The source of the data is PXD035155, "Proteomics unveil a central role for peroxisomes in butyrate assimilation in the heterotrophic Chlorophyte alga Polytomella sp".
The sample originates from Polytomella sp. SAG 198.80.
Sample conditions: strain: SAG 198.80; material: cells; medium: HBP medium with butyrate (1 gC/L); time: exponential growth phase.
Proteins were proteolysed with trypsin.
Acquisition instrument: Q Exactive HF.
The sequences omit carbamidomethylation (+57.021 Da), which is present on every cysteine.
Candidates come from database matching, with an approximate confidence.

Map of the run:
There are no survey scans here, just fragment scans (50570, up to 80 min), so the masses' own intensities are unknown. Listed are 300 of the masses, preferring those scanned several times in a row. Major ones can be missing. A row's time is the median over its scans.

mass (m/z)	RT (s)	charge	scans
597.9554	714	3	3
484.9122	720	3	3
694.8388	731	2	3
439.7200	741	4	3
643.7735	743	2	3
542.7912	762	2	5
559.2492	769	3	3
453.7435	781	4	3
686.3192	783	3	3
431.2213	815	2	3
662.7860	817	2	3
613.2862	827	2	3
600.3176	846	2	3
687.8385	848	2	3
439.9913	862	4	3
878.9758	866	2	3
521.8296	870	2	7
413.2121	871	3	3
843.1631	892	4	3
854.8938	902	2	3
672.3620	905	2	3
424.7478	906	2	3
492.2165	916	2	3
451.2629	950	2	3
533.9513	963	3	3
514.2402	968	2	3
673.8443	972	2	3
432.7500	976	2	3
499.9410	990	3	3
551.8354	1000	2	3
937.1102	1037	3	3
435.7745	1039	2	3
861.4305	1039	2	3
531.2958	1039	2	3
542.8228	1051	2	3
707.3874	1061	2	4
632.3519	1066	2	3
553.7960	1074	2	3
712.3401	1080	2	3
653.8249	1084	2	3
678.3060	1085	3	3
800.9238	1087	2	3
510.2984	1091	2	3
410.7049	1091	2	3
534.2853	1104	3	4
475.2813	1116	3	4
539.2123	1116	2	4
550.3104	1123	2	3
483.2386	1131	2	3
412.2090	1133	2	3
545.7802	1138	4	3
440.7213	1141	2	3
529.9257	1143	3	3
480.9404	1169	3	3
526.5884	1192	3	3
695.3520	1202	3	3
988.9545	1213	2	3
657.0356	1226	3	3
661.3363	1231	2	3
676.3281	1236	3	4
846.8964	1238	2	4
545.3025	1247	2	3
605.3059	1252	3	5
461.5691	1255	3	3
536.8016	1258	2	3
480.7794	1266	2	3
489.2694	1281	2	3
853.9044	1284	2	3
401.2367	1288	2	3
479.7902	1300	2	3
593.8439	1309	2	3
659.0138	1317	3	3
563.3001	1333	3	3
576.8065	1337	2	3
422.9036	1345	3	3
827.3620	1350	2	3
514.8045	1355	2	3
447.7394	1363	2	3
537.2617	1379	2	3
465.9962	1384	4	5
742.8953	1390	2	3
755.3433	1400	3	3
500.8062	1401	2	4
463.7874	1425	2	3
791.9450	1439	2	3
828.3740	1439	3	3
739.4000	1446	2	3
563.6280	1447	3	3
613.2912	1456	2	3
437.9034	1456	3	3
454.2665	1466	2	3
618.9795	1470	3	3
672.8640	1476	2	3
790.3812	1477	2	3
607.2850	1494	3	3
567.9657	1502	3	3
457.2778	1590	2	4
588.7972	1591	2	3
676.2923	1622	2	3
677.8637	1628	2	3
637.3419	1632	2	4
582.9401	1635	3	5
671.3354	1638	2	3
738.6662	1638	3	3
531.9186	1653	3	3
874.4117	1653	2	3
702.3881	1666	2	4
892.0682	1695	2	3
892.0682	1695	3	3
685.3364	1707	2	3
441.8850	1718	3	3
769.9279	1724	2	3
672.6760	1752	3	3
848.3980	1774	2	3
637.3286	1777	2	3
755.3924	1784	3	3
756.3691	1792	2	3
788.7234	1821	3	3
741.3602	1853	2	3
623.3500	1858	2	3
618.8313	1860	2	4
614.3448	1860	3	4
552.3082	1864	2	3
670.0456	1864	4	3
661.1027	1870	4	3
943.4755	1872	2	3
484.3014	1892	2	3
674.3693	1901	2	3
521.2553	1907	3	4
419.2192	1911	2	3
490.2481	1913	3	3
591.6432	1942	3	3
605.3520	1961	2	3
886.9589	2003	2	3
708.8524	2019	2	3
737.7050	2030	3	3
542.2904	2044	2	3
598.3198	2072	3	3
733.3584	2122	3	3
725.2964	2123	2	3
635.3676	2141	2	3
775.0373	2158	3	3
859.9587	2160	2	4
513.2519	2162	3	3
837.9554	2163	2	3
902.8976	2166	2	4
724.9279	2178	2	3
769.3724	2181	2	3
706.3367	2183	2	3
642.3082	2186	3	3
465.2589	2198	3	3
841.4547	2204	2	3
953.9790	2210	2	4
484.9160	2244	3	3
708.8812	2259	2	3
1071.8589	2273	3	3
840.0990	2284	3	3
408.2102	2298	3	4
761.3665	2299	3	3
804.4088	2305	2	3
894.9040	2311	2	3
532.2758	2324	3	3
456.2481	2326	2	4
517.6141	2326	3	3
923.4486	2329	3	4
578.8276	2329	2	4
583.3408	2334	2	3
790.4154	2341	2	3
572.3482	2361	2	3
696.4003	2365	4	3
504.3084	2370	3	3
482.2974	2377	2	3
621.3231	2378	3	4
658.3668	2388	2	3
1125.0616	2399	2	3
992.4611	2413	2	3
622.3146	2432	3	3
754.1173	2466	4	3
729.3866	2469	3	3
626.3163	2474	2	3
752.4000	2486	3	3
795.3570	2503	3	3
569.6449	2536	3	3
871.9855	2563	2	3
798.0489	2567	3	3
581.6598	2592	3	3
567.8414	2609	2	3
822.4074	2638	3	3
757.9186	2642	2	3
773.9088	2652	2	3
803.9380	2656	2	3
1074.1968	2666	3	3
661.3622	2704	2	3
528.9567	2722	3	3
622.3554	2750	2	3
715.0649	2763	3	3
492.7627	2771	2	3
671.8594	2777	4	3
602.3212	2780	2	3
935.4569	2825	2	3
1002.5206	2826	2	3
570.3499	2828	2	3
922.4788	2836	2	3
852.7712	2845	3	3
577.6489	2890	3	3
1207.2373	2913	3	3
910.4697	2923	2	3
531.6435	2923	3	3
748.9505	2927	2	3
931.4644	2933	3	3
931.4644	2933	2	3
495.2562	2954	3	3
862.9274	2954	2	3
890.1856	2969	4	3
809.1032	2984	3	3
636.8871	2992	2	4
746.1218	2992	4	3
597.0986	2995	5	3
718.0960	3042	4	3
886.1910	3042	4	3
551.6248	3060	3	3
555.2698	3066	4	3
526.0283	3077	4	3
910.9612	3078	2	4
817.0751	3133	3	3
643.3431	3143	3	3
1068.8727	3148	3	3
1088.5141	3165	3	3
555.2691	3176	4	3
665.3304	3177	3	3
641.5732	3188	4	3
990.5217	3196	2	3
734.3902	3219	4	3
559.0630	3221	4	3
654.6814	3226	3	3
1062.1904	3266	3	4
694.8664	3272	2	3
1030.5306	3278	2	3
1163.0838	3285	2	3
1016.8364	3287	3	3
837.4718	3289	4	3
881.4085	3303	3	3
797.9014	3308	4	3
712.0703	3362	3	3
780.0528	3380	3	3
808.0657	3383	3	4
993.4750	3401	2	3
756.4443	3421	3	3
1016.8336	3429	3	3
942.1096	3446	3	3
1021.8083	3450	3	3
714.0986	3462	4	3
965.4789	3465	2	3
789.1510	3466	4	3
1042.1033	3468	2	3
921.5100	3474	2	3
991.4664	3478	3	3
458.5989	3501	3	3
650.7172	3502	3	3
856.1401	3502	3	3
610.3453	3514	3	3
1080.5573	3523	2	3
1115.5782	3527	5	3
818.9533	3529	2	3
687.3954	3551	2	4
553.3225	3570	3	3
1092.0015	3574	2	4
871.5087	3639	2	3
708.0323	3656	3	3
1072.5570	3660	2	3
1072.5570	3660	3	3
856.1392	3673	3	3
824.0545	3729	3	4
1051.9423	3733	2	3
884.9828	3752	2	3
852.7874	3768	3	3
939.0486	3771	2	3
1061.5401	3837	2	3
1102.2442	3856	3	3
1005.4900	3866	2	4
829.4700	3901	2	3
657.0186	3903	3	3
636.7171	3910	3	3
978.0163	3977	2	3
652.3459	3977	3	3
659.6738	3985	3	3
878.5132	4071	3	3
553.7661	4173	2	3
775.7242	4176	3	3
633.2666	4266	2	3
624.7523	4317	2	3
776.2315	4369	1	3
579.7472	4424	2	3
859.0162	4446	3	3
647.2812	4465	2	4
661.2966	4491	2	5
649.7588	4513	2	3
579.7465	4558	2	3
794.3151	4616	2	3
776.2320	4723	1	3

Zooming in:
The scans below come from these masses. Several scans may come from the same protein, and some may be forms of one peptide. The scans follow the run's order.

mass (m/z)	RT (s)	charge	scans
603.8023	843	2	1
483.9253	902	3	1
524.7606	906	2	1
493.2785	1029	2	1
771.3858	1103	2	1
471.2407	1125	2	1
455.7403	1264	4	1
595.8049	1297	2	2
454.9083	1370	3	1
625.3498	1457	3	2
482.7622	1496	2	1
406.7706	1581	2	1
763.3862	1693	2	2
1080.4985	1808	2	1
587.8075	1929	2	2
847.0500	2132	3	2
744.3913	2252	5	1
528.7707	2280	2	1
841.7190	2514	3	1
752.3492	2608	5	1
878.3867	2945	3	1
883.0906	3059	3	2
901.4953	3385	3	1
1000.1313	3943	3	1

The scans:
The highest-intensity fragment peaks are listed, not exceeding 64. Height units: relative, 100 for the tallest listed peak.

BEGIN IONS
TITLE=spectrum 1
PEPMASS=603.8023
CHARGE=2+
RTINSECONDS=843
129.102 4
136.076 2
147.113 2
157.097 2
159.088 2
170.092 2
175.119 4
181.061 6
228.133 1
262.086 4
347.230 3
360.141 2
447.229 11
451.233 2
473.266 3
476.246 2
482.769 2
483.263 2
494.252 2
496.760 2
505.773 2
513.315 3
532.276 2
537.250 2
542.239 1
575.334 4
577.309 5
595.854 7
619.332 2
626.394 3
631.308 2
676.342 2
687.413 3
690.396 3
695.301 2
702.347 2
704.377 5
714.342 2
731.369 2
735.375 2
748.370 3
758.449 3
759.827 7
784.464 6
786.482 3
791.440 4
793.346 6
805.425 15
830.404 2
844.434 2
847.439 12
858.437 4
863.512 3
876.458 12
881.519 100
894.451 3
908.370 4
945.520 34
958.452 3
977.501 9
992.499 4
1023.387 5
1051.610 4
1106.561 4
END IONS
Sequence: NM(+15.99)PGTIIAM(+15.99)AR, 99%
From: dihydroxy-acid dehydratase (PPAR00522_LOCUS10829, A0A7S0YG48, Polytomella parva)
Fragment ions: 175.119 = y1 | 262.086 = b2 | 473.266 = y9^2+ | 513.315 = y5-CH4SO | 577.309 = y5 | 690.396 = y6 | 784.464 = y8-CH4SO | 791.440 = y7 | 881.519 = y9-CH4SO | 945.520 = y9

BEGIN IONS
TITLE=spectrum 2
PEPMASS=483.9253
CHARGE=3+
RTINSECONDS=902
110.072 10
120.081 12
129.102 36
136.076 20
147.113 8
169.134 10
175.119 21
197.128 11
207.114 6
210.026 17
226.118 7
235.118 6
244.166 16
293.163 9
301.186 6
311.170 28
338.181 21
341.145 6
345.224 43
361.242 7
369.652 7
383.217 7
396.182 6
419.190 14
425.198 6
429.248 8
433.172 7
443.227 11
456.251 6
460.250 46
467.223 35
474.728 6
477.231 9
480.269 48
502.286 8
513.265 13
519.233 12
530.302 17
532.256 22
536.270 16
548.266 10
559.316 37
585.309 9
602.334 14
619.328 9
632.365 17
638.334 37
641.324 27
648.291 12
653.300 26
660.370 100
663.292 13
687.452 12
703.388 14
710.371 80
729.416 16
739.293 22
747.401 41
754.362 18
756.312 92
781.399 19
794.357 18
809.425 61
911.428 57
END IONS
Sequence: KFFLGTDSAPHAR at M+3, 65%
From: Dihydroorotase, mitochondrial (PPAR00522_LOCUS17439, A0A7S0VIZ1, Polytomella parva), if the peptide is right
Fragment ions: 110.072 = immonium H | 120.081 = immonium F | 175.119 = y1 | 383.217 = y3 | 419.190 = y8-NH3^2+ | 480.269 = y4 | 638.334 = y6 | 809.425 = b7 | 911.428 = y9

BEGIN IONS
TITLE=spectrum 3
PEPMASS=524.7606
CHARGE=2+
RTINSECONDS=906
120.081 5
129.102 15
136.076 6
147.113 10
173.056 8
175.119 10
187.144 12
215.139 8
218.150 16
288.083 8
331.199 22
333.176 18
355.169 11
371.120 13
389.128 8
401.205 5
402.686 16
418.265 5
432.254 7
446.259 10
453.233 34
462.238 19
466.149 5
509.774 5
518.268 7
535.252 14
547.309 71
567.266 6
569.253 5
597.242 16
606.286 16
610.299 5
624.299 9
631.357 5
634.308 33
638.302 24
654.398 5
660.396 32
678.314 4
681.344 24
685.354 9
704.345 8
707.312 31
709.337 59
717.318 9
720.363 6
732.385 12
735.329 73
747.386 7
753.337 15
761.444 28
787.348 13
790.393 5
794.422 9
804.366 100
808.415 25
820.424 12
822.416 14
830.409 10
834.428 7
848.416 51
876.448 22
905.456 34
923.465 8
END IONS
Sequence: DGDTITIDAK, 99%
From: dihydroxy-acid dehydratase (PPAR00522_LOCUS10829, A0A7S0YG48, Polytomella parva)
Fragment ions: 129.102 = y1-H2O | 147.113 = y1 | 173.056 = b2 | 218.150 = y2 | 288.083 = b3 | 333.176 = y3 | 371.120 = b4-H2O | 389.128 = b4 | 446.259 = y4 | 547.309 = y5 | 660.396 = y6 | 761.444 = y7

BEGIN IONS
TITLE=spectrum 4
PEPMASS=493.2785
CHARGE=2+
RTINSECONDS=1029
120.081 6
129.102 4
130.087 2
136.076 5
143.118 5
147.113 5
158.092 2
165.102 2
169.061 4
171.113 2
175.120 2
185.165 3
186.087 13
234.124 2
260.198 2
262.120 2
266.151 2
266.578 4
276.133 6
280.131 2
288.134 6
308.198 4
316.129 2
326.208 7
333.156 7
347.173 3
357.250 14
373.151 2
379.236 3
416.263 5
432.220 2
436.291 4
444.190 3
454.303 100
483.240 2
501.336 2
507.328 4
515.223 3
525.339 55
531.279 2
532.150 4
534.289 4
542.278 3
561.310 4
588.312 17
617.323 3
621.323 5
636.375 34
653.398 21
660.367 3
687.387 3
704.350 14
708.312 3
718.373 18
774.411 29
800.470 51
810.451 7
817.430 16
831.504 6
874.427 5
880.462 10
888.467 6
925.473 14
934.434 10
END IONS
Sequence: ANFQAPPLK, 99%
From: dihydroxy-acid dehydratase (PPAR00522_LOCUS10829, A0A7S0YG48, Polytomella parva)
Fragment ions: 120.081 = immonium F | 129.102 = y1-H2O | 130.087 = y1-NH3 | 147.113 = y1 | 158.092 = a2 | 169.061 = b2-NH3 | 186.087 = b2 | 234.124 = internal-NF-CO | 260.198 = y2 | 262.120 = internal-NF | 266.151 = internal-APP | 276.133 = internal-FQ | 308.198 = internal-PPL | 316.129 = b3-NH3 | 333.156 = b3 | 347.173 = internal-FQA | 357.250 = y3 | 379.236 = internal-APPL | 436.291 = y4-H2O | 444.190 = b4-NH3 | 454.303 = y4 | 515.223 = b5-NH3 | 525.339 = y5 | 636.375 = y6-NH3 | 653.398 = y6 | 800.470 = y7

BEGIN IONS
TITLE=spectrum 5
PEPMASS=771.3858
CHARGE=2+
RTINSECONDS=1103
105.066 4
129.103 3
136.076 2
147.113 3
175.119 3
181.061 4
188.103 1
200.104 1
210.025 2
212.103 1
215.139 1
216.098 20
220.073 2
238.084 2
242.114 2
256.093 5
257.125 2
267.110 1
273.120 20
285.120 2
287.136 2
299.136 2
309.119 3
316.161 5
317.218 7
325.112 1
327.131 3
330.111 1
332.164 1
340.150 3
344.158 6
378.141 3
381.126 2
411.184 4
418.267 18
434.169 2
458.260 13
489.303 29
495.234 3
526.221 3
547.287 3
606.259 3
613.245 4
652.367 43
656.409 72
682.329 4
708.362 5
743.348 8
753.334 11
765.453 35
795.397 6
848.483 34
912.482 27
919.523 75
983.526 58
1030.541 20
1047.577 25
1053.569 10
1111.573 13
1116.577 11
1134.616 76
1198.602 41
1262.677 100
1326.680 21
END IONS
Sequence: SQGASQAM(+15.99)LYATGLK, 99%
From: dihydroxy-acid dehydratase (PPAR00522_LOCUS10829, A0A7S0YG48, Polytomella parva)
Fragment ions: 129.103 = y1-H2O | 136.076 = immonium Y | 147.113 = y1 | 188.103 = a2 | 216.098 = b2 | 256.093 = b3-NH3 | 257.125 = internal-QGA | 273.120 = b3 | 287.136 = internal-ASQ | 316.161 = a4 | 317.218 = y3 | 327.131 = b4-NH3 | 332.164 = internal-AM(+15.99)L | 344.158 = b4 | 418.267 = y4 | 434.169 = internal-SQAM(+15.99) | 489.303 = y5 | 547.287 = y10-H2O^2+ | 652.367 = y6 | 765.453 = y7 | 848.483 = y8-CH4SO | 912.482 = y8 | 919.523 = y9-CH4SO | 983.526 = y9 | 1111.573 = y10 | 1134.616 = y11-CH4SO | 1198.602 = y11 | 1262.677 = y13-CH4SO | 1326.680 = y13

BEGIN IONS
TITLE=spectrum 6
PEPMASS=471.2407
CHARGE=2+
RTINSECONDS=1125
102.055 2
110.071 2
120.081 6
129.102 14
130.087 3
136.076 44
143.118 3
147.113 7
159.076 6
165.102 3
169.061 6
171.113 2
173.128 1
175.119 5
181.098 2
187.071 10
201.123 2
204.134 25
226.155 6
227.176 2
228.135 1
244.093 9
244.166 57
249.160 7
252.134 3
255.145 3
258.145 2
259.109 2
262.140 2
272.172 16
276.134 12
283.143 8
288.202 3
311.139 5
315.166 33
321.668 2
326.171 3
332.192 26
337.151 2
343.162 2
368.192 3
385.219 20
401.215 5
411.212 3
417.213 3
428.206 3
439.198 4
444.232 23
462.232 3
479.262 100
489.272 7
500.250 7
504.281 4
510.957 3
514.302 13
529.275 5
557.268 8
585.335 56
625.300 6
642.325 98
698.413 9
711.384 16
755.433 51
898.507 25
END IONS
Sequence: EGLYFQGK, 99%
From: dihydroxy-acid dehydratase (PPAR00522_LOCUS10829, A0A7S0YG48, Polytomella parva)
Fragment ions: 102.055 = a1 | 120.081 = immonium F | 129.102 = y1-H2O | 130.087 = y1-NH3 | 136.076 = immonium Y | 143.118 = internal-GL-CO | 147.113 = y1 | 159.076 = a2 | 169.061 = b2-H2O | 171.113 = internal-GL | 187.071 = b2 | 204.134 = y2 | 276.134 = internal-FQ | 283.143 = internal-YF-CO | 311.139 = internal-YF | 315.166 = y3-NH3 | 321.668 = y5^2+ | 332.192 = y3 | 439.198 = internal-YFQ | 462.232 = p-H2O^2+ | 479.262 = y4 | 625.300 = y5-NH3 | 642.325 = y5

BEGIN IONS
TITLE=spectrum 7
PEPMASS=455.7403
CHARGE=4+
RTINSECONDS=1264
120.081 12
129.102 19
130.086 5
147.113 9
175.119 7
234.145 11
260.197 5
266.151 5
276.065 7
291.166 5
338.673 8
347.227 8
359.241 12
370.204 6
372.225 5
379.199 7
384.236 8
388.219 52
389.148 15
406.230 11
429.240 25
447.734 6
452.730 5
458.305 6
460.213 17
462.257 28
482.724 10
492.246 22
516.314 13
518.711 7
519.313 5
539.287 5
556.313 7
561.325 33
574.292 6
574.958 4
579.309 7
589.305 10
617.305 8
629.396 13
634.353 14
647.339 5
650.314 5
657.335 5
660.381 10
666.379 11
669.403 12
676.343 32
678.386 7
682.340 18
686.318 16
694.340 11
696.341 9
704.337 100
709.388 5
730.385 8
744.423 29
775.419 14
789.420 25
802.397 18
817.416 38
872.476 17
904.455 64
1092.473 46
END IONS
Sequence: VSDRTPFLCDLKPSGK, 99%
From: dihydroxy-acid dehydratase (PPAR00522_LOCUS10829, A0A7S0YG48, Polytomella parva)
Fragment ions: 120.081 = immonium F | 129.102 = y1-H2O | 130.086 = y1-NH3 | 147.113 = y1 | 291.166 = y3 | 370.204 = y4-H2O | 388.219 = y4 | 389.148 = internal-LCD | 452.730 = y8^2+ | 460.213 = internal-SDRT | 516.314 = y5 | 574.292 = y15^3+ | 629.396 = y6 | 744.423 = y7 | 817.416 = y14^2+ | 904.455 = y8

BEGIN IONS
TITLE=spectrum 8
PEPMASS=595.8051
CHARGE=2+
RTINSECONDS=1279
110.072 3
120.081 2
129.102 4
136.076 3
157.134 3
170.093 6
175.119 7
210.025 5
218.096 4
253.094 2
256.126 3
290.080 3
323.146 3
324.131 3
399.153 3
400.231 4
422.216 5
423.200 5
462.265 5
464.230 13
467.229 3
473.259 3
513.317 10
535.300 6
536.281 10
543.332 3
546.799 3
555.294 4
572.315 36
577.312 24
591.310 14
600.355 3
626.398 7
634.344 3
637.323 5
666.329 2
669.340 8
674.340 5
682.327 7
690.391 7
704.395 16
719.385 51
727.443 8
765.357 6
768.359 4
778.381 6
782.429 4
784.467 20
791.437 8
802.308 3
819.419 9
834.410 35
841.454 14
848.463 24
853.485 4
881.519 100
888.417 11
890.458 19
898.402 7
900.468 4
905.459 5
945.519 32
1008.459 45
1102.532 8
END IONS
Compared with scan 1, this peptide measures about 15.99 Da lighter. Shared peaks include that scan's y1, y5, y6, y7, y9 and y9^2+.
Sequence: NMPGTIIAM(+15.99)AR, 99%
From: dihydroxy-acid dehydratase (PPAR00522_LOCUS10829, A0A7S0YG48, Polytomella parva)
Fragment ions: 175.119 = y1 | 218.096 = a2 | 400.231 = y4-CH4SO | 464.230 = y4 | 473.259 = y9^2+ | 513.317 = y5-CH4SO | 577.312 = y5 | 626.398 = y6-CH4SO | 690.391 = y6 | 727.443 = y7-CH4SO | 784.467 = y8-CH4SO | 791.437 = y7 | 848.463 = y8 | 881.519 = y9-CH4SO | 945.519 = y9

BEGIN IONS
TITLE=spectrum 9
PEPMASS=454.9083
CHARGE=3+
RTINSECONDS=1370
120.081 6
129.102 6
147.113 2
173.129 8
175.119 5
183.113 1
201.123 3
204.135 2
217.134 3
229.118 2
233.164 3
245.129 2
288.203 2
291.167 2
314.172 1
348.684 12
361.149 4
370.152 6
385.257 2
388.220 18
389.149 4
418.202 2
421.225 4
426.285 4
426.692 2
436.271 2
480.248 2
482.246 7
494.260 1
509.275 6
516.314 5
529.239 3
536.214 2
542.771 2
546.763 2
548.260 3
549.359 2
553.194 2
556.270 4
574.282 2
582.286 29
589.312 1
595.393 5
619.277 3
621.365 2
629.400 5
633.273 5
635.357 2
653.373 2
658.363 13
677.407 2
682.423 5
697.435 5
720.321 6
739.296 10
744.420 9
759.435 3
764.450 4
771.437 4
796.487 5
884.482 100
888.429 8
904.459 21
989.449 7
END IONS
Compared with scan 7, this peptide measures about 457.23 Da lighter. The peaks in common include that scan's y1, y3, y4, y5, y6, y7 and y8.
Sequence: TPFLCDLKPSGK, 99%
From: dihydroxy-acid dehydratase (PPAR00522_LOCUS10829, A0A7S0YG48, Polytomella parva)
Fragment ions: 120.081 = immonium F | 129.102 = y1-H2O | 147.113 = y1 | 204.135 = y2 | 291.167 = y3 | 388.220 = y4 | 421.225 = y11^3+ | 509.275 = y9^2+ | 516.314 = y5 | 629.400 = y6 | 744.420 = y7 | 904.459 = y8

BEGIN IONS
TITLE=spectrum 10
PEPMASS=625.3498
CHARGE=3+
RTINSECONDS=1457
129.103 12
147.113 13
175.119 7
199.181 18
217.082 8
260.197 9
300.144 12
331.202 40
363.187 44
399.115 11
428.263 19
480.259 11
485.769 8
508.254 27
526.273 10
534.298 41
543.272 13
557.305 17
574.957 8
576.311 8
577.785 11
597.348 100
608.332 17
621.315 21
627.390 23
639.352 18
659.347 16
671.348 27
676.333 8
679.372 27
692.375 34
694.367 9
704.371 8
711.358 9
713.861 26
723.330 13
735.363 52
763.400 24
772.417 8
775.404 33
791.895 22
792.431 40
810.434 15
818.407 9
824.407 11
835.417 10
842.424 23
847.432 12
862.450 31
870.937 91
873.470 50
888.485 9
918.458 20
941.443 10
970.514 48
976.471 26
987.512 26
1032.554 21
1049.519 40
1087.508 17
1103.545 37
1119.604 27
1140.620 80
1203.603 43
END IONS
Sequence: ILDALAHPVAPSSTAVPSK, 90%
From: Dihydroorotase, mitochondrial (PPAR00522_LOCUS17439, A0A7S0VIZ1, Polytomella parva)
Fragment ions: 129.103 = y1-H2O | 147.113 = y1 | 199.181 = a2 | 331.202 = y3 | 639.352 = y13^2+ | 772.417 = b16^2+ | 873.470 = y9 | 1140.620 = y12

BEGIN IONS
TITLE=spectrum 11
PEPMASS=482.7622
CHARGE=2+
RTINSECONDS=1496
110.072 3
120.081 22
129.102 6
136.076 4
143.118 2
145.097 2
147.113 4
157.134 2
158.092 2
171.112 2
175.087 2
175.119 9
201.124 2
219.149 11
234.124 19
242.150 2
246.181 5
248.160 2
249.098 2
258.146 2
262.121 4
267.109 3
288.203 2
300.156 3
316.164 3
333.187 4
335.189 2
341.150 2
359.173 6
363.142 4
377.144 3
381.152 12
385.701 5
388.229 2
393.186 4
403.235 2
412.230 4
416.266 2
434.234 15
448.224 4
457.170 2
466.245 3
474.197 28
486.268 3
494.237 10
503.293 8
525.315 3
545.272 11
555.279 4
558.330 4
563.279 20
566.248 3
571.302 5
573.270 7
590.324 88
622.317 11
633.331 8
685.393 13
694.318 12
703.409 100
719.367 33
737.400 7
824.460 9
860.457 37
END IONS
Sequence: NFLSQSLR, 95%
From: Serpin domain-containing protein (PPAR00522_LOCUS13461, A0A7S0V250, Polytomella parva)
Fragment ions: 120.081 = immonium F | 158.092 = y1-NH3 | 175.119 = y1 | 201.124 = internal-LS | 234.124 = a2 | 262.121 = b2 | 288.203 = y2 | 486.268 = y4-NH3 | 503.293 = y4 | 573.270 = b5-NH3 | 590.324 = y5 | 685.393 = y6-H2O | 703.409 = y6

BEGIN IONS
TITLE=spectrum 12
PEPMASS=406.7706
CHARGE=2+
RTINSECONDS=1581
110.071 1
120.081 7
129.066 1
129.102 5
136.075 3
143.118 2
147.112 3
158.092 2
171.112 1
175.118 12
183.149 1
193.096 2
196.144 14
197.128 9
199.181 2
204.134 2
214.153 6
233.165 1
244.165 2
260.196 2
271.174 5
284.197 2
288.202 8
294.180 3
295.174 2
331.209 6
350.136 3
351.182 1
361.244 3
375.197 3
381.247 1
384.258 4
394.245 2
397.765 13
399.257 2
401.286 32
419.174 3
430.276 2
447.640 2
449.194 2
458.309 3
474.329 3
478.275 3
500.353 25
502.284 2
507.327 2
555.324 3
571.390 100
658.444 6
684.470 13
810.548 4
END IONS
Sequence: QLAVLLR, 99%
From: Nucleolar complex protein 2 homolog (PPAR00522_LOCUS11839, A0A7S0YEI8, Polytomella parva)
Fragment ions: 143.118 = internal-AV-CO | 158.092 = y1-NH3 | 171.112 = internal-AV | 175.118 = y1 | 214.153 = a2 | 271.174 = y2-NH3 | 284.197 = internal-LAV | 288.202 = y2 | 295.174 = b3-H2O | 384.258 = y3-NH3 | 394.245 = b4-H2O | 397.765 = p-H2O^2+ | 401.286 = y3 | 500.353 = y4 | 507.327 = b5-H2O | 571.390 = y5 | 684.470 = y6

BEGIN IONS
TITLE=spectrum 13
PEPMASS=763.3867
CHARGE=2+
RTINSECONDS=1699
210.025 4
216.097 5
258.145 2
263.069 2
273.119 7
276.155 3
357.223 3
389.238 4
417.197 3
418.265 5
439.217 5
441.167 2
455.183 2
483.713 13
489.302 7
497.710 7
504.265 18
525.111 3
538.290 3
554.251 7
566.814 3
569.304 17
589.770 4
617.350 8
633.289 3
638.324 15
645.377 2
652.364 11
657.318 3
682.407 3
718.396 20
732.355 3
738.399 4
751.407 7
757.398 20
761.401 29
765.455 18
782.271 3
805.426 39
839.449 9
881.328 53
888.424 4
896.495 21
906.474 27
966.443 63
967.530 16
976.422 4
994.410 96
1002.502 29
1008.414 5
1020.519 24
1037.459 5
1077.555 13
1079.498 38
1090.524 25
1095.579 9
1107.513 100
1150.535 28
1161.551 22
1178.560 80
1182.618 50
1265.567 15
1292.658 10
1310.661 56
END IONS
Relative to scan 5, the neutral mass is about 16.00 Da lighter. Recurring here: scan 5's b2, b3, y4, y5, y6 and y7. Shifted by that mass: that scan's y8 to 896.495, y9 to 967.530, y10 to 1095.579, y11 to 1182.618, y13 to 1310.661.
Sequence: SQGASQAMLYATGLK, 99%
From: dihydroxy-acid dehydratase (PPAR00522_LOCUS10829, A0A7S0YG48, Polytomella parva)
Fragment ions: 216.097 = b2 | 273.119 = b3 | 418.265 = y4 | 489.302 = y5 | 652.364 = y6 | 765.455 = y7 | 896.495 = y8 | 967.530 = y9 | 1037.459 = b10 | 1077.555 = y10-H2O | 1095.579 = y10 | 1182.618 = y11 | 1292.658 = y13-H2O | 1310.661 = y13

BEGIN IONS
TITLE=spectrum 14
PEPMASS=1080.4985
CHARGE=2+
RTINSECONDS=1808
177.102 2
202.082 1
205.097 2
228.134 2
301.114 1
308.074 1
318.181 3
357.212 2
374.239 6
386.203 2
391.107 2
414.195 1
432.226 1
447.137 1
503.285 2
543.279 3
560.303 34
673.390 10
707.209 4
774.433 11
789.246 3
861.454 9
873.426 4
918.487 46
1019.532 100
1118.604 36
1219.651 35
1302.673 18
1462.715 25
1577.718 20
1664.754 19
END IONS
Sequence: GFINSDCM(+15.99)TVTGSTIGENLK, 99%
From: dihydroxy-acid dehydratase (PPAR00522_LOCUS10829, A0A7S0YG48, Polytomella parva)
Fragment ions: 177.102 = a2 | 202.082 = internal-NS | 205.097 = b2 | 228.134 = internal-IN | 301.114 = internal-GEN | 308.074 = internal-CM(+15.99) | 318.181 = b3 | 357.212 = y3-NH3 | 374.239 = y3 | 414.195 = internal-IGEN | 432.226 = b4 | 503.285 = y4 | 543.279 = y5-NH3 | 560.303 = y5 | 673.390 = y6 | 774.433 = y7 | 918.487 = y9 | 1019.532 = y10 | 1118.604 = y11 | 1219.651 = y12 | 1462.715 = y14-CH4SO

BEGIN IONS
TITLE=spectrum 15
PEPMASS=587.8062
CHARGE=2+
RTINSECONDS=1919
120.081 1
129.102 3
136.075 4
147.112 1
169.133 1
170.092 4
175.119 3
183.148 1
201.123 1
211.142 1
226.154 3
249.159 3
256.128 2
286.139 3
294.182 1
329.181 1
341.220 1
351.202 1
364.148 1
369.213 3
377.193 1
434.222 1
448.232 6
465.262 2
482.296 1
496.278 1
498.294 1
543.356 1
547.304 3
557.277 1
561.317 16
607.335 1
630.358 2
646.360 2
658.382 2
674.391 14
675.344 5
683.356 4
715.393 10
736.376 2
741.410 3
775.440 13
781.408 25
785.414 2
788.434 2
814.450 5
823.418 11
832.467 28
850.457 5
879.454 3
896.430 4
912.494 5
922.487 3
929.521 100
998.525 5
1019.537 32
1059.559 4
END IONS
Relative to scan 8, this peptide measures about 16.00 Da lighter. The peaks in common include that scan's y1. Shifted by that mass: that scan's y4 to 448.232, y5 to 561.317, y6 to 674.391, y7 to 775.440, y8 to 832.467.
Sequence: NMPGTIIAMAR, 99%
From: dihydroxy-acid dehydratase (PPAR00522_LOCUS10829, A0A7S0YG48, Polytomella parva)
Fragment ions: 175.119 = y1 | 256.128 = internal-PGT | 369.213 = internal-PGTI | 377.193 = y3 | 448.232 = y4 | 465.262 = y9^2+ | 482.296 = internal-PGTII | 561.317 = y5 | 674.391 = y6 | 775.440 = y7 | 814.450 = y8-H2O | 832.467 = y8 | 912.494 = y9-NH3 | 929.521 = y9

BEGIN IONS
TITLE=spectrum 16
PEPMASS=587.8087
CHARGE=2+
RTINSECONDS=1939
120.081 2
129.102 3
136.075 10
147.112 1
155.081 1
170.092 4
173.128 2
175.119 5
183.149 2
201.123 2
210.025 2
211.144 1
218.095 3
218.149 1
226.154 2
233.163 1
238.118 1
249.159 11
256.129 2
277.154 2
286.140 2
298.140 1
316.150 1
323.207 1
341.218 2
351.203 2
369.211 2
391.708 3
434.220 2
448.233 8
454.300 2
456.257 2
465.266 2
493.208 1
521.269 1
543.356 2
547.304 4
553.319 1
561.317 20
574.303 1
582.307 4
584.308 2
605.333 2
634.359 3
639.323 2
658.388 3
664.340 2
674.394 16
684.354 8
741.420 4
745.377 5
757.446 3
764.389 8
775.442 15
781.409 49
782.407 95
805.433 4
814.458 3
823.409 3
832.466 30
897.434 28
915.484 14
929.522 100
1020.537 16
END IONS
Same precursor as scan 15 and at about the same time. Recurring here: scan 15's y1, y4, y5, y6, y7, y8, y9 and y9^2+.
Sequence: NMPGTIIAMAR, 99%
From: dihydroxy-acid dehydratase (PPAR00522_LOCUS10829, A0A7S0YG48, Polytomella parva)
Fragment ions: 175.119 = y1 | 218.095 = a2 | 238.118 = internal-PGT-H2O | 256.129 = internal-PGT | 369.211 = internal-PGTI | 448.233 = y4 | 456.257 = y9-H2O^2+ | 465.266 = y9^2+ | 561.317 = y5 | 674.394 = y6 | 757.446 = y7-H2O | 775.442 = y7 | 814.458 = y8-H2O | 832.466 = y8 | 929.522 = y9

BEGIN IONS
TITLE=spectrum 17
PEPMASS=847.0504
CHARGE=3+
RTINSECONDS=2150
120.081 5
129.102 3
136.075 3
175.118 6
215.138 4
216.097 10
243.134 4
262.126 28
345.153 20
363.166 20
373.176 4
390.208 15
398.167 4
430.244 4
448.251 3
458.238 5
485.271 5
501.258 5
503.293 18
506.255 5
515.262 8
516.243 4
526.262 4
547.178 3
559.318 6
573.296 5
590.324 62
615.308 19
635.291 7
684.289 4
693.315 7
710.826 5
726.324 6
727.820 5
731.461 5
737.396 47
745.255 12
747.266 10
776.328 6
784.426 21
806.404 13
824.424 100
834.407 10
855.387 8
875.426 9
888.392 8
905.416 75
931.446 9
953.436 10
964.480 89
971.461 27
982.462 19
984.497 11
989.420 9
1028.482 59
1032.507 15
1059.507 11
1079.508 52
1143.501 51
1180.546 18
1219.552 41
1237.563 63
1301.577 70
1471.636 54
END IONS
Sequence: FNTIGVSDGISM(+15.99)GTDGM(+15.99)SFSLQSR, 99%
From: dihydroxy-acid dehydratase (PPAR00522_LOCUS10829, A0A7S0YG48, Polytomella parva)
Fragment ions: 120.081 = immonium F | 175.118 = y1 | 215.138 = internal-TI | 216.097 = internal-NT | 345.153 = b3-H2O | 363.166 = b3 | 390.208 = y3 | 458.238 = b4-H2O | 503.293 = y4 | 515.262 = b5-H2O | 516.243 = b5-NH3 | 573.296 = y5-NH3 | 590.324 = y5 | 615.308 = b6-NH3 | 737.396 = y6 | 824.424 = y7 | 964.480 = y9-CH4SO | 971.461 = y8 | 1028.482 = y9 | 1079.508 = y10-CH4SO | 1143.501 = y10 | 1301.577 = y12 | 1471.636 = y14-CH4SO

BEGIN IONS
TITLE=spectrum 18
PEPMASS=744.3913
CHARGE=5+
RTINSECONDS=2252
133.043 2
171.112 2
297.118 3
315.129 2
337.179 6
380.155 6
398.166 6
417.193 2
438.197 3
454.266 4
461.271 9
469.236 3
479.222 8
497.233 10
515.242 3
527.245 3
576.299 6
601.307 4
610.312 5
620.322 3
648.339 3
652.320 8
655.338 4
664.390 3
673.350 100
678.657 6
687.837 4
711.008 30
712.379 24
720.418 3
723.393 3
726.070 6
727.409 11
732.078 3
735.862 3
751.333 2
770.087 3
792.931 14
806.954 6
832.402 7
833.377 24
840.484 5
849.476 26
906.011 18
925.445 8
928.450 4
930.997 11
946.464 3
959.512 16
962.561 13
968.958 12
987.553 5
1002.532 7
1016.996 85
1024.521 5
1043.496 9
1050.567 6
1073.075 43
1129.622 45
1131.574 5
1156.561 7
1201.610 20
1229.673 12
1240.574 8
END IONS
Sequence: EGQTVILPVEKPIKPEGHLQMLYGNLCPDGSVAK, 60%
From: dihydroxy-acid dehydratase (PPAR00522_LOCUS10829, A0A7S0YG48, Polytomella parva), if the peptide is right
Fragment ions: 133.043 = immonium C(cam) | 297.118 = b3-H2O | 315.129 = b3 | 337.179 = y7^2+ | 398.166 = b4-H2O | 417.193 = y8^2+ | 454.266 = internal-PVEK | 461.271 = y5 | 497.233 = b5-H2O | 515.242 = b5 | 527.245 = internal-PDGSVA | 576.299 = y6 | 610.312 = b6-H2O | 655.338 = y7-H2O | 673.350 = y7 | 732.078 = b20^3+ | 833.377 = y8 | 928.450 = y9-H2O | 946.464 = y9

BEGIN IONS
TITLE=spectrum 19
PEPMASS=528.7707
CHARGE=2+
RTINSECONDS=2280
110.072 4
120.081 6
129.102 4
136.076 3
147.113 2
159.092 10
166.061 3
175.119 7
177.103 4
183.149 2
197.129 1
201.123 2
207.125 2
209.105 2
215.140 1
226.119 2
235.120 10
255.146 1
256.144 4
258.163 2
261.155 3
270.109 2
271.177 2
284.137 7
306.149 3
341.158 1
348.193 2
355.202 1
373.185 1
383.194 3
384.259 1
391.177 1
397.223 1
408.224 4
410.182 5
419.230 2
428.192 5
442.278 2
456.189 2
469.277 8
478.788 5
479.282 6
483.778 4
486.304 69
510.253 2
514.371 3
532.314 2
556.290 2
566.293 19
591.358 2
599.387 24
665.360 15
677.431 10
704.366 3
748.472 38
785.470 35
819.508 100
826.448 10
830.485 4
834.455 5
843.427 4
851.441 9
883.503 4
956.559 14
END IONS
Sequence: GFWVSAFNK at M+1, 85%
From: Serpin domain-containing protein (PPAR00522_LOCUS13461, A0A7S0V250, Polytomella parva)
Fragment ions: 120.081 = immonium F | 129.102 = y1-H2O | 147.113 = y1 | 159.092 = immonium W | 177.103 = a2 | 261.155 = y2 | 391.177 = b3 | 408.224 = y3 | 566.293 = y5 | 665.360 = y6 | 851.441 = y7

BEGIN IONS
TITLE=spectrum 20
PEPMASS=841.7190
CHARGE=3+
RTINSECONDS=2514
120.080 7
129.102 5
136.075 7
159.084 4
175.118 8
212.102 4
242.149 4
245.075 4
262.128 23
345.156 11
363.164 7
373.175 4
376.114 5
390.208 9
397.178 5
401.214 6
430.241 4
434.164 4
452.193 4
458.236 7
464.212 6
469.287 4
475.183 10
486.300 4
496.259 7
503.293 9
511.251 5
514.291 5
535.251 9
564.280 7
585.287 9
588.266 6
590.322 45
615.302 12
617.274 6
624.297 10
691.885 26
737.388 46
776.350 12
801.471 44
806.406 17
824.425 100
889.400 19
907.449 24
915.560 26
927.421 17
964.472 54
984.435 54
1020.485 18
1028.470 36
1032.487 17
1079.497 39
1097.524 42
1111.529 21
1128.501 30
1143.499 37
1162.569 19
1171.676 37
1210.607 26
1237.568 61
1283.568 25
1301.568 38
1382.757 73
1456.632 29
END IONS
Relative to scan 17, the neutral mass is about 15.99 Da lighter. Recurring here: that scan's y3, y4, y5, y6, y7, y9, y10 and y12.
Sequence: FNTIGVSDGISMGTDGM(+15.99)SFSLQSR, 90%
From: dihydroxy-acid dehydratase (PPAR00522_LOCUS10829, A0A7S0YG48, Polytomella parva)
Fragment ions: 120.080 = immonium F | 175.118 = y1 | 345.156 = b3-H2O | 363.164 = b3 | 373.175 = y3-NH3 | 390.208 = y3 | 458.236 = b4-H2O | 503.293 = y4 | 590.322 = y5 | 615.302 = b6-NH3 | 737.388 = y6 | 806.406 = y7-H2O | 824.425 = y7 | 1028.470 = y9 | 1143.499 = y10 | 1237.568 = y12-CH4SO | 1283.568 = y12-H2O | 1301.568 = y12

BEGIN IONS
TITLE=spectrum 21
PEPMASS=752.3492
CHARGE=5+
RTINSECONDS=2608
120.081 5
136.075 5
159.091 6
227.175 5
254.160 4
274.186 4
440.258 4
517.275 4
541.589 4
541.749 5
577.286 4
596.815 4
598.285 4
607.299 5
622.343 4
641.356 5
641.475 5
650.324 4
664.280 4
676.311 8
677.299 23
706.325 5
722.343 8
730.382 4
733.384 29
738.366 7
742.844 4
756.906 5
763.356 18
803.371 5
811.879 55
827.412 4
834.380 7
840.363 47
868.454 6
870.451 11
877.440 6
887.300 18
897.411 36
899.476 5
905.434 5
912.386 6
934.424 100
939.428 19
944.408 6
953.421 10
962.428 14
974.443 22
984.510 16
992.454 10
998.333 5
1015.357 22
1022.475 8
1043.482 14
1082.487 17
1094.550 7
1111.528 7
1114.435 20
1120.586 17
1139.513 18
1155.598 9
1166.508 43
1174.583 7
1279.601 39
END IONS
Sequence: EADM(+15.99)NKPQIGISSVWYEGNPCNMHLMDLAGHVK, 90%
From: dihydroxy-acid dehydratase (PPAR00522_LOCUS10829, A0A7S0YG48, Polytomella parva)
Fragment ions: 136.075 = immonium Y | 159.091 = immonium W | 440.258 = y4 | 541.589 = y14^3+ | 541.749 = b10-H2O^2+ | 598.285 = b11-H2O^2+ | 607.299 = b11^2+ | 763.356 = y13^2+ | 803.371 = y14-NH3^2+ | 811.879 = y14^2+ | 870.451 = y8 | 897.411 = y16^2+ | 912.386 = b8-H2O | 953.421 = y17-NH3^2+ | 974.443 = b17-NH3^2+ | 1043.482 = b9 | 1082.487 = b10-H2O | 1120.586 = y10

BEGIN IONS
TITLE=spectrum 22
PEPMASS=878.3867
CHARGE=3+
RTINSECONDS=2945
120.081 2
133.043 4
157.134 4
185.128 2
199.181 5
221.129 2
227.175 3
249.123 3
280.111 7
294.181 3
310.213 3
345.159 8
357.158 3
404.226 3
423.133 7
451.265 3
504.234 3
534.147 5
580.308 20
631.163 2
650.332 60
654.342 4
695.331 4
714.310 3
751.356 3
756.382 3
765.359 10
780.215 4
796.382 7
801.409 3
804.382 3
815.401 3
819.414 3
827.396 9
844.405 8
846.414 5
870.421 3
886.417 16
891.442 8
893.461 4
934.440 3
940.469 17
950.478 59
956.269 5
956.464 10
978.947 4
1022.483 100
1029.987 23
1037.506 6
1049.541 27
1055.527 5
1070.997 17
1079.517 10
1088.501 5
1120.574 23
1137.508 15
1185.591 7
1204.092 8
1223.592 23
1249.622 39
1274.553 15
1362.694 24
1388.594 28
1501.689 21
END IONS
Sequence: ALCFDCEEDMIEAVGKDPMQFK, 99%
From: dihydroxy-acid dehydratase (PPAR00522_LOCUS10829, A0A7S0YG48, Polytomella parva)
Fragment ions: 120.081 = immonium F | 133.043 = immonium C(cam) | 157.134 = a2 | 185.128 = b2 | 294.181 = y2 | 345.159 = b3 | 357.158 = internal-PMQ | 404.226 = y3-H2O | 423.133 = internal-CFD | 534.147 = internal-DCEE | 650.332 = y5 | 765.359 = y6 | 796.382 = y14-NH3^2+ | 893.461 = y7 | 950.478 = y8 | 1049.541 = y9 | 1120.574 = y10 | 1249.622 = y11 | 1362.694 = y12

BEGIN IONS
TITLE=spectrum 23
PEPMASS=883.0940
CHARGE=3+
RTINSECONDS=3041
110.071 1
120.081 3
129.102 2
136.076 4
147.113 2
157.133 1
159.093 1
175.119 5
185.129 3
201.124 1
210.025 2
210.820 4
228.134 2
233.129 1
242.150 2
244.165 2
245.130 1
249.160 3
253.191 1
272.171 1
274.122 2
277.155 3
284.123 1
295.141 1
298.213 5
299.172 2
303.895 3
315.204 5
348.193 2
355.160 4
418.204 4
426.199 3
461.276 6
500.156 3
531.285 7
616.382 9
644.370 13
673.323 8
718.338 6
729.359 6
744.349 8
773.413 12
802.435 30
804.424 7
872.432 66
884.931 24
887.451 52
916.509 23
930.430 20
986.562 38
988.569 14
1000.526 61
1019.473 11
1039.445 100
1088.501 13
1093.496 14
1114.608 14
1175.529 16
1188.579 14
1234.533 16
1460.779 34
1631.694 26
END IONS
Sequence: SLREEEQESSTEELLNELIQDR, 99%
From: Uncharacterized protein (PPAR00522_LOCUS14227, A0A7S0V7R9, Polytomella parva)
Fragment ions: 175.119 = y1 | 201.124 = b2 | 418.204 = y3 | 531.285 = y4 | 644.370 = y5 | 744.349 = b6 | 773.413 = y6 | 887.451 = y7 | 1000.526 = y8 | 1088.501 = b9 | 1175.529 = b10

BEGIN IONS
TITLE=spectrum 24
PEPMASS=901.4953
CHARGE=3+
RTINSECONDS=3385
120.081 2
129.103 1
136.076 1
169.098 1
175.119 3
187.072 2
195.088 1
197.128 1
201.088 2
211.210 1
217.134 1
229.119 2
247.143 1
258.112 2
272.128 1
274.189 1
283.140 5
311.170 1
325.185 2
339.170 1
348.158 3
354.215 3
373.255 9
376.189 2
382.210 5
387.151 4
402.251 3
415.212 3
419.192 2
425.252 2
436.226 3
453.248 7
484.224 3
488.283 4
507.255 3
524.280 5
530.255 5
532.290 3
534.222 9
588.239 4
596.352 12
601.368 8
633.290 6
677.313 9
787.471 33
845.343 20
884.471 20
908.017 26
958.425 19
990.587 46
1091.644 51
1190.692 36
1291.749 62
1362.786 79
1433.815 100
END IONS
Sequence: DAAEFVLAAPANVAATVTPQHLLLNR, 99%
From: Dihydroorotase, mitochondrial (PPAR00522_LOCUS17439, A0A7S0VIZ1, Polytomella parva)
Fragment ions: 120.081 = immonium F | 169.098 = internal-AP | 175.119 = y1 | 187.072 = b2 | 201.088 = internal-AE | 247.143 = internal-FV | 258.112 = b3 | 283.140 = internal-PAN | 311.170 = internal-AAPA | 348.158 = internal-AEF | 376.189 = internal-EFV | 382.210 = internal-PANV | 387.151 = b4 | 402.251 = y3 | 419.192 = internal-AAEF | 453.248 = internal-PANVA | 524.280 = internal-PANVAA | 534.222 = b5 | 633.290 = b6 | 908.017 = y17^2+ | 990.587 = y8 | 1091.644 = y9 | 1190.692 = y10 | 1291.749 = y11 | 1362.786 = y12 | 1433.815 = y13

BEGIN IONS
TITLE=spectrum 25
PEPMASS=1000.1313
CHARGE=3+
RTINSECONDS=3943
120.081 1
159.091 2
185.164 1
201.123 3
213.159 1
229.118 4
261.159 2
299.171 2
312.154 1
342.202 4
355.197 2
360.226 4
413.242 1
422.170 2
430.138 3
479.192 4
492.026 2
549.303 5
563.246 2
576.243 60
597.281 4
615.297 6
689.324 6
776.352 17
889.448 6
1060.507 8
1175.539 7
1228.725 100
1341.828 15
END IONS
Sequence: DIIADSIETVMSAQWYDGNISLPGCDK, 90%
From: dihydroxy-acid dehydratase (PPAR00522_LOCUS10829, A0A7S0YG48, Polytomella parva)
Fragment ions: 159.091 = immonium W | 201.123 = a2 | 229.118 = b2 | 342.202 = b3 | 355.197 = internal-SLPG | 413.242 = b4 | 422.170 = y3 | 430.138 = internal-PGCD | 479.192 = y4 | 576.243 = y5 | 597.281 = b6-H2O | 615.297 = b6 | 689.324 = y6 | 776.352 = y7 | 889.448 = y8 | 1060.507 = y10 | 1175.539 = y11

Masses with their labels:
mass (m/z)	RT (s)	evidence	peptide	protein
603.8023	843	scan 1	NM(+15.99)PGTIIAM(+15.99)AR	dihydroxy-acid dehydratase (A0A7S0YG48)
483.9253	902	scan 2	KFFLGTDSAPHAR at M+3 (uncertain)	Dihydroorotase, mitochondrial (A0A7S0VIZ1), if the peptide is right
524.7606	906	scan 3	DGDTITIDAK	dihydroxy-acid dehydratase (A0A7S0YG48)
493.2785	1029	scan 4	ANFQAPPLK	dihydroxy-acid dehydratase (A0A7S0YG48)
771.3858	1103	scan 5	SQGASQAM(+15.99)LYATGLK	dihydroxy-acid dehydratase (A0A7S0YG48)
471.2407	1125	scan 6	EGLYFQGK	dihydroxy-acid dehydratase (A0A7S0YG48)
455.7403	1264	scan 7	VSDRTPFLCDLKPSGK	dihydroxy-acid dehydratase (A0A7S0YG48)
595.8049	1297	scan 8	NMPGTIIAM(+15.99)AR	dihydroxy-acid dehydratase (A0A7S0YG48)
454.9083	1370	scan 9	TPFLCDLKPSGK	dihydroxy-acid dehydratase (A0A7S0YG48)
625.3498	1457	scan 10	ILDALAHPVAPSSTAVPSK	Dihydroorotase, mitochondrial (A0A7S0VIZ1)
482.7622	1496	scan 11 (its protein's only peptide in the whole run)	NFLSQSLR	Serpin domain-containing protein (A0A7S0V250) (rests on one peptide)
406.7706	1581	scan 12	QLAVLLR	Nucleolar complex protein 2 homolog (A0A7S0YEI8)
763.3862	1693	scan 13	SQGASQAMLYATGLK	dihydroxy-acid dehydratase (A0A7S0YG48)
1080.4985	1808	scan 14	GFINSDCM(+15.99)TVTGSTIGENLK	dihydroxy-acid dehydratase (A0A7S0YG48)
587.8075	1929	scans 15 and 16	NMPGTIIAMAR	dihydroxy-acid dehydratase (A0A7S0YG48)
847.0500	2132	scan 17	FNTIGVSDGISM(+15.99)GTDGM(+15.99)SFSLQSR	dihydroxy-acid dehydratase (A0A7S0YG48)
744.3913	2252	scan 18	EGQTVILPVEKPIKPEGHLQMLYGNLCPDGSVAK (uncertain)	dihydroxy-acid dehydratase (A0A7S0YG48), if the peptide is right
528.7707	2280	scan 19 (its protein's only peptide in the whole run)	GFWVSAFNK at M+1	Serpin domain-containing protein (A0A7S0V250) (rests on one peptide)
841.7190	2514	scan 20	FNTIGVSDGISMGTDGM(+15.99)SFSLQSR	dihydroxy-acid dehydratase (A0A7S0YG48)
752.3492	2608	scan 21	EADM(+15.99)NKPQIGISSVWYEGNPCNMHLMDLAGHVK	dihydroxy-acid dehydratase (A0A7S0YG48)
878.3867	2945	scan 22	ALCFDCEEDMIEAVGKDPMQFK	dihydroxy-acid dehydratase (A0A7S0YG48)
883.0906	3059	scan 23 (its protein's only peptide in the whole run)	SLREEEQESSTEELLNELIQDR	Uncharacterized protein (A0A7S0V7R9) (rests on one peptide)
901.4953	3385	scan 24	DAAEFVLAAPANVAATVTPQHLLLNR	Dihydroorotase, mitochondrial (A0A7S0VIZ1)
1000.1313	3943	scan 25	DIIADSIETVMSAQWYDGNISLPGCDK	dihydroxy-acid dehydratase (A0A7S0YG48)

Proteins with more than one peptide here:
- Scans 1, 3, 4, 5, 6, 7, 8, 9, 13, 14, 15, 16, 17, 20, 21, 22 and 25: 12 peptides of dihydroxy-acid dehydratase (PPAR00522_LOCUS10829, A0A7S0YG48, Polytomella parva). These scans cover residues 56-103, 116-177, 340-355, 378-397, 442-471, 542-551 and 569-577 of its 601 residues. Scan 18 may belong here too.
- Scans 10 and 24: 2 peptides of Dihydroorotase, mitochondrial (PPAR00522_LOCUS17439, A0A7S0VIZ1, Polytomella parva). These scans cover residues 102-120 and 233-258 of its 398 residues. Scan 2 may belong here too.
- Scans 11 and 19: 2 peptides of Serpin domain-containing protein (PPAR00522_LOCUS13461, A0A7S0V250, Polytomella parva). These scans cover residues 62-69 and 175-183 of its 378 residues.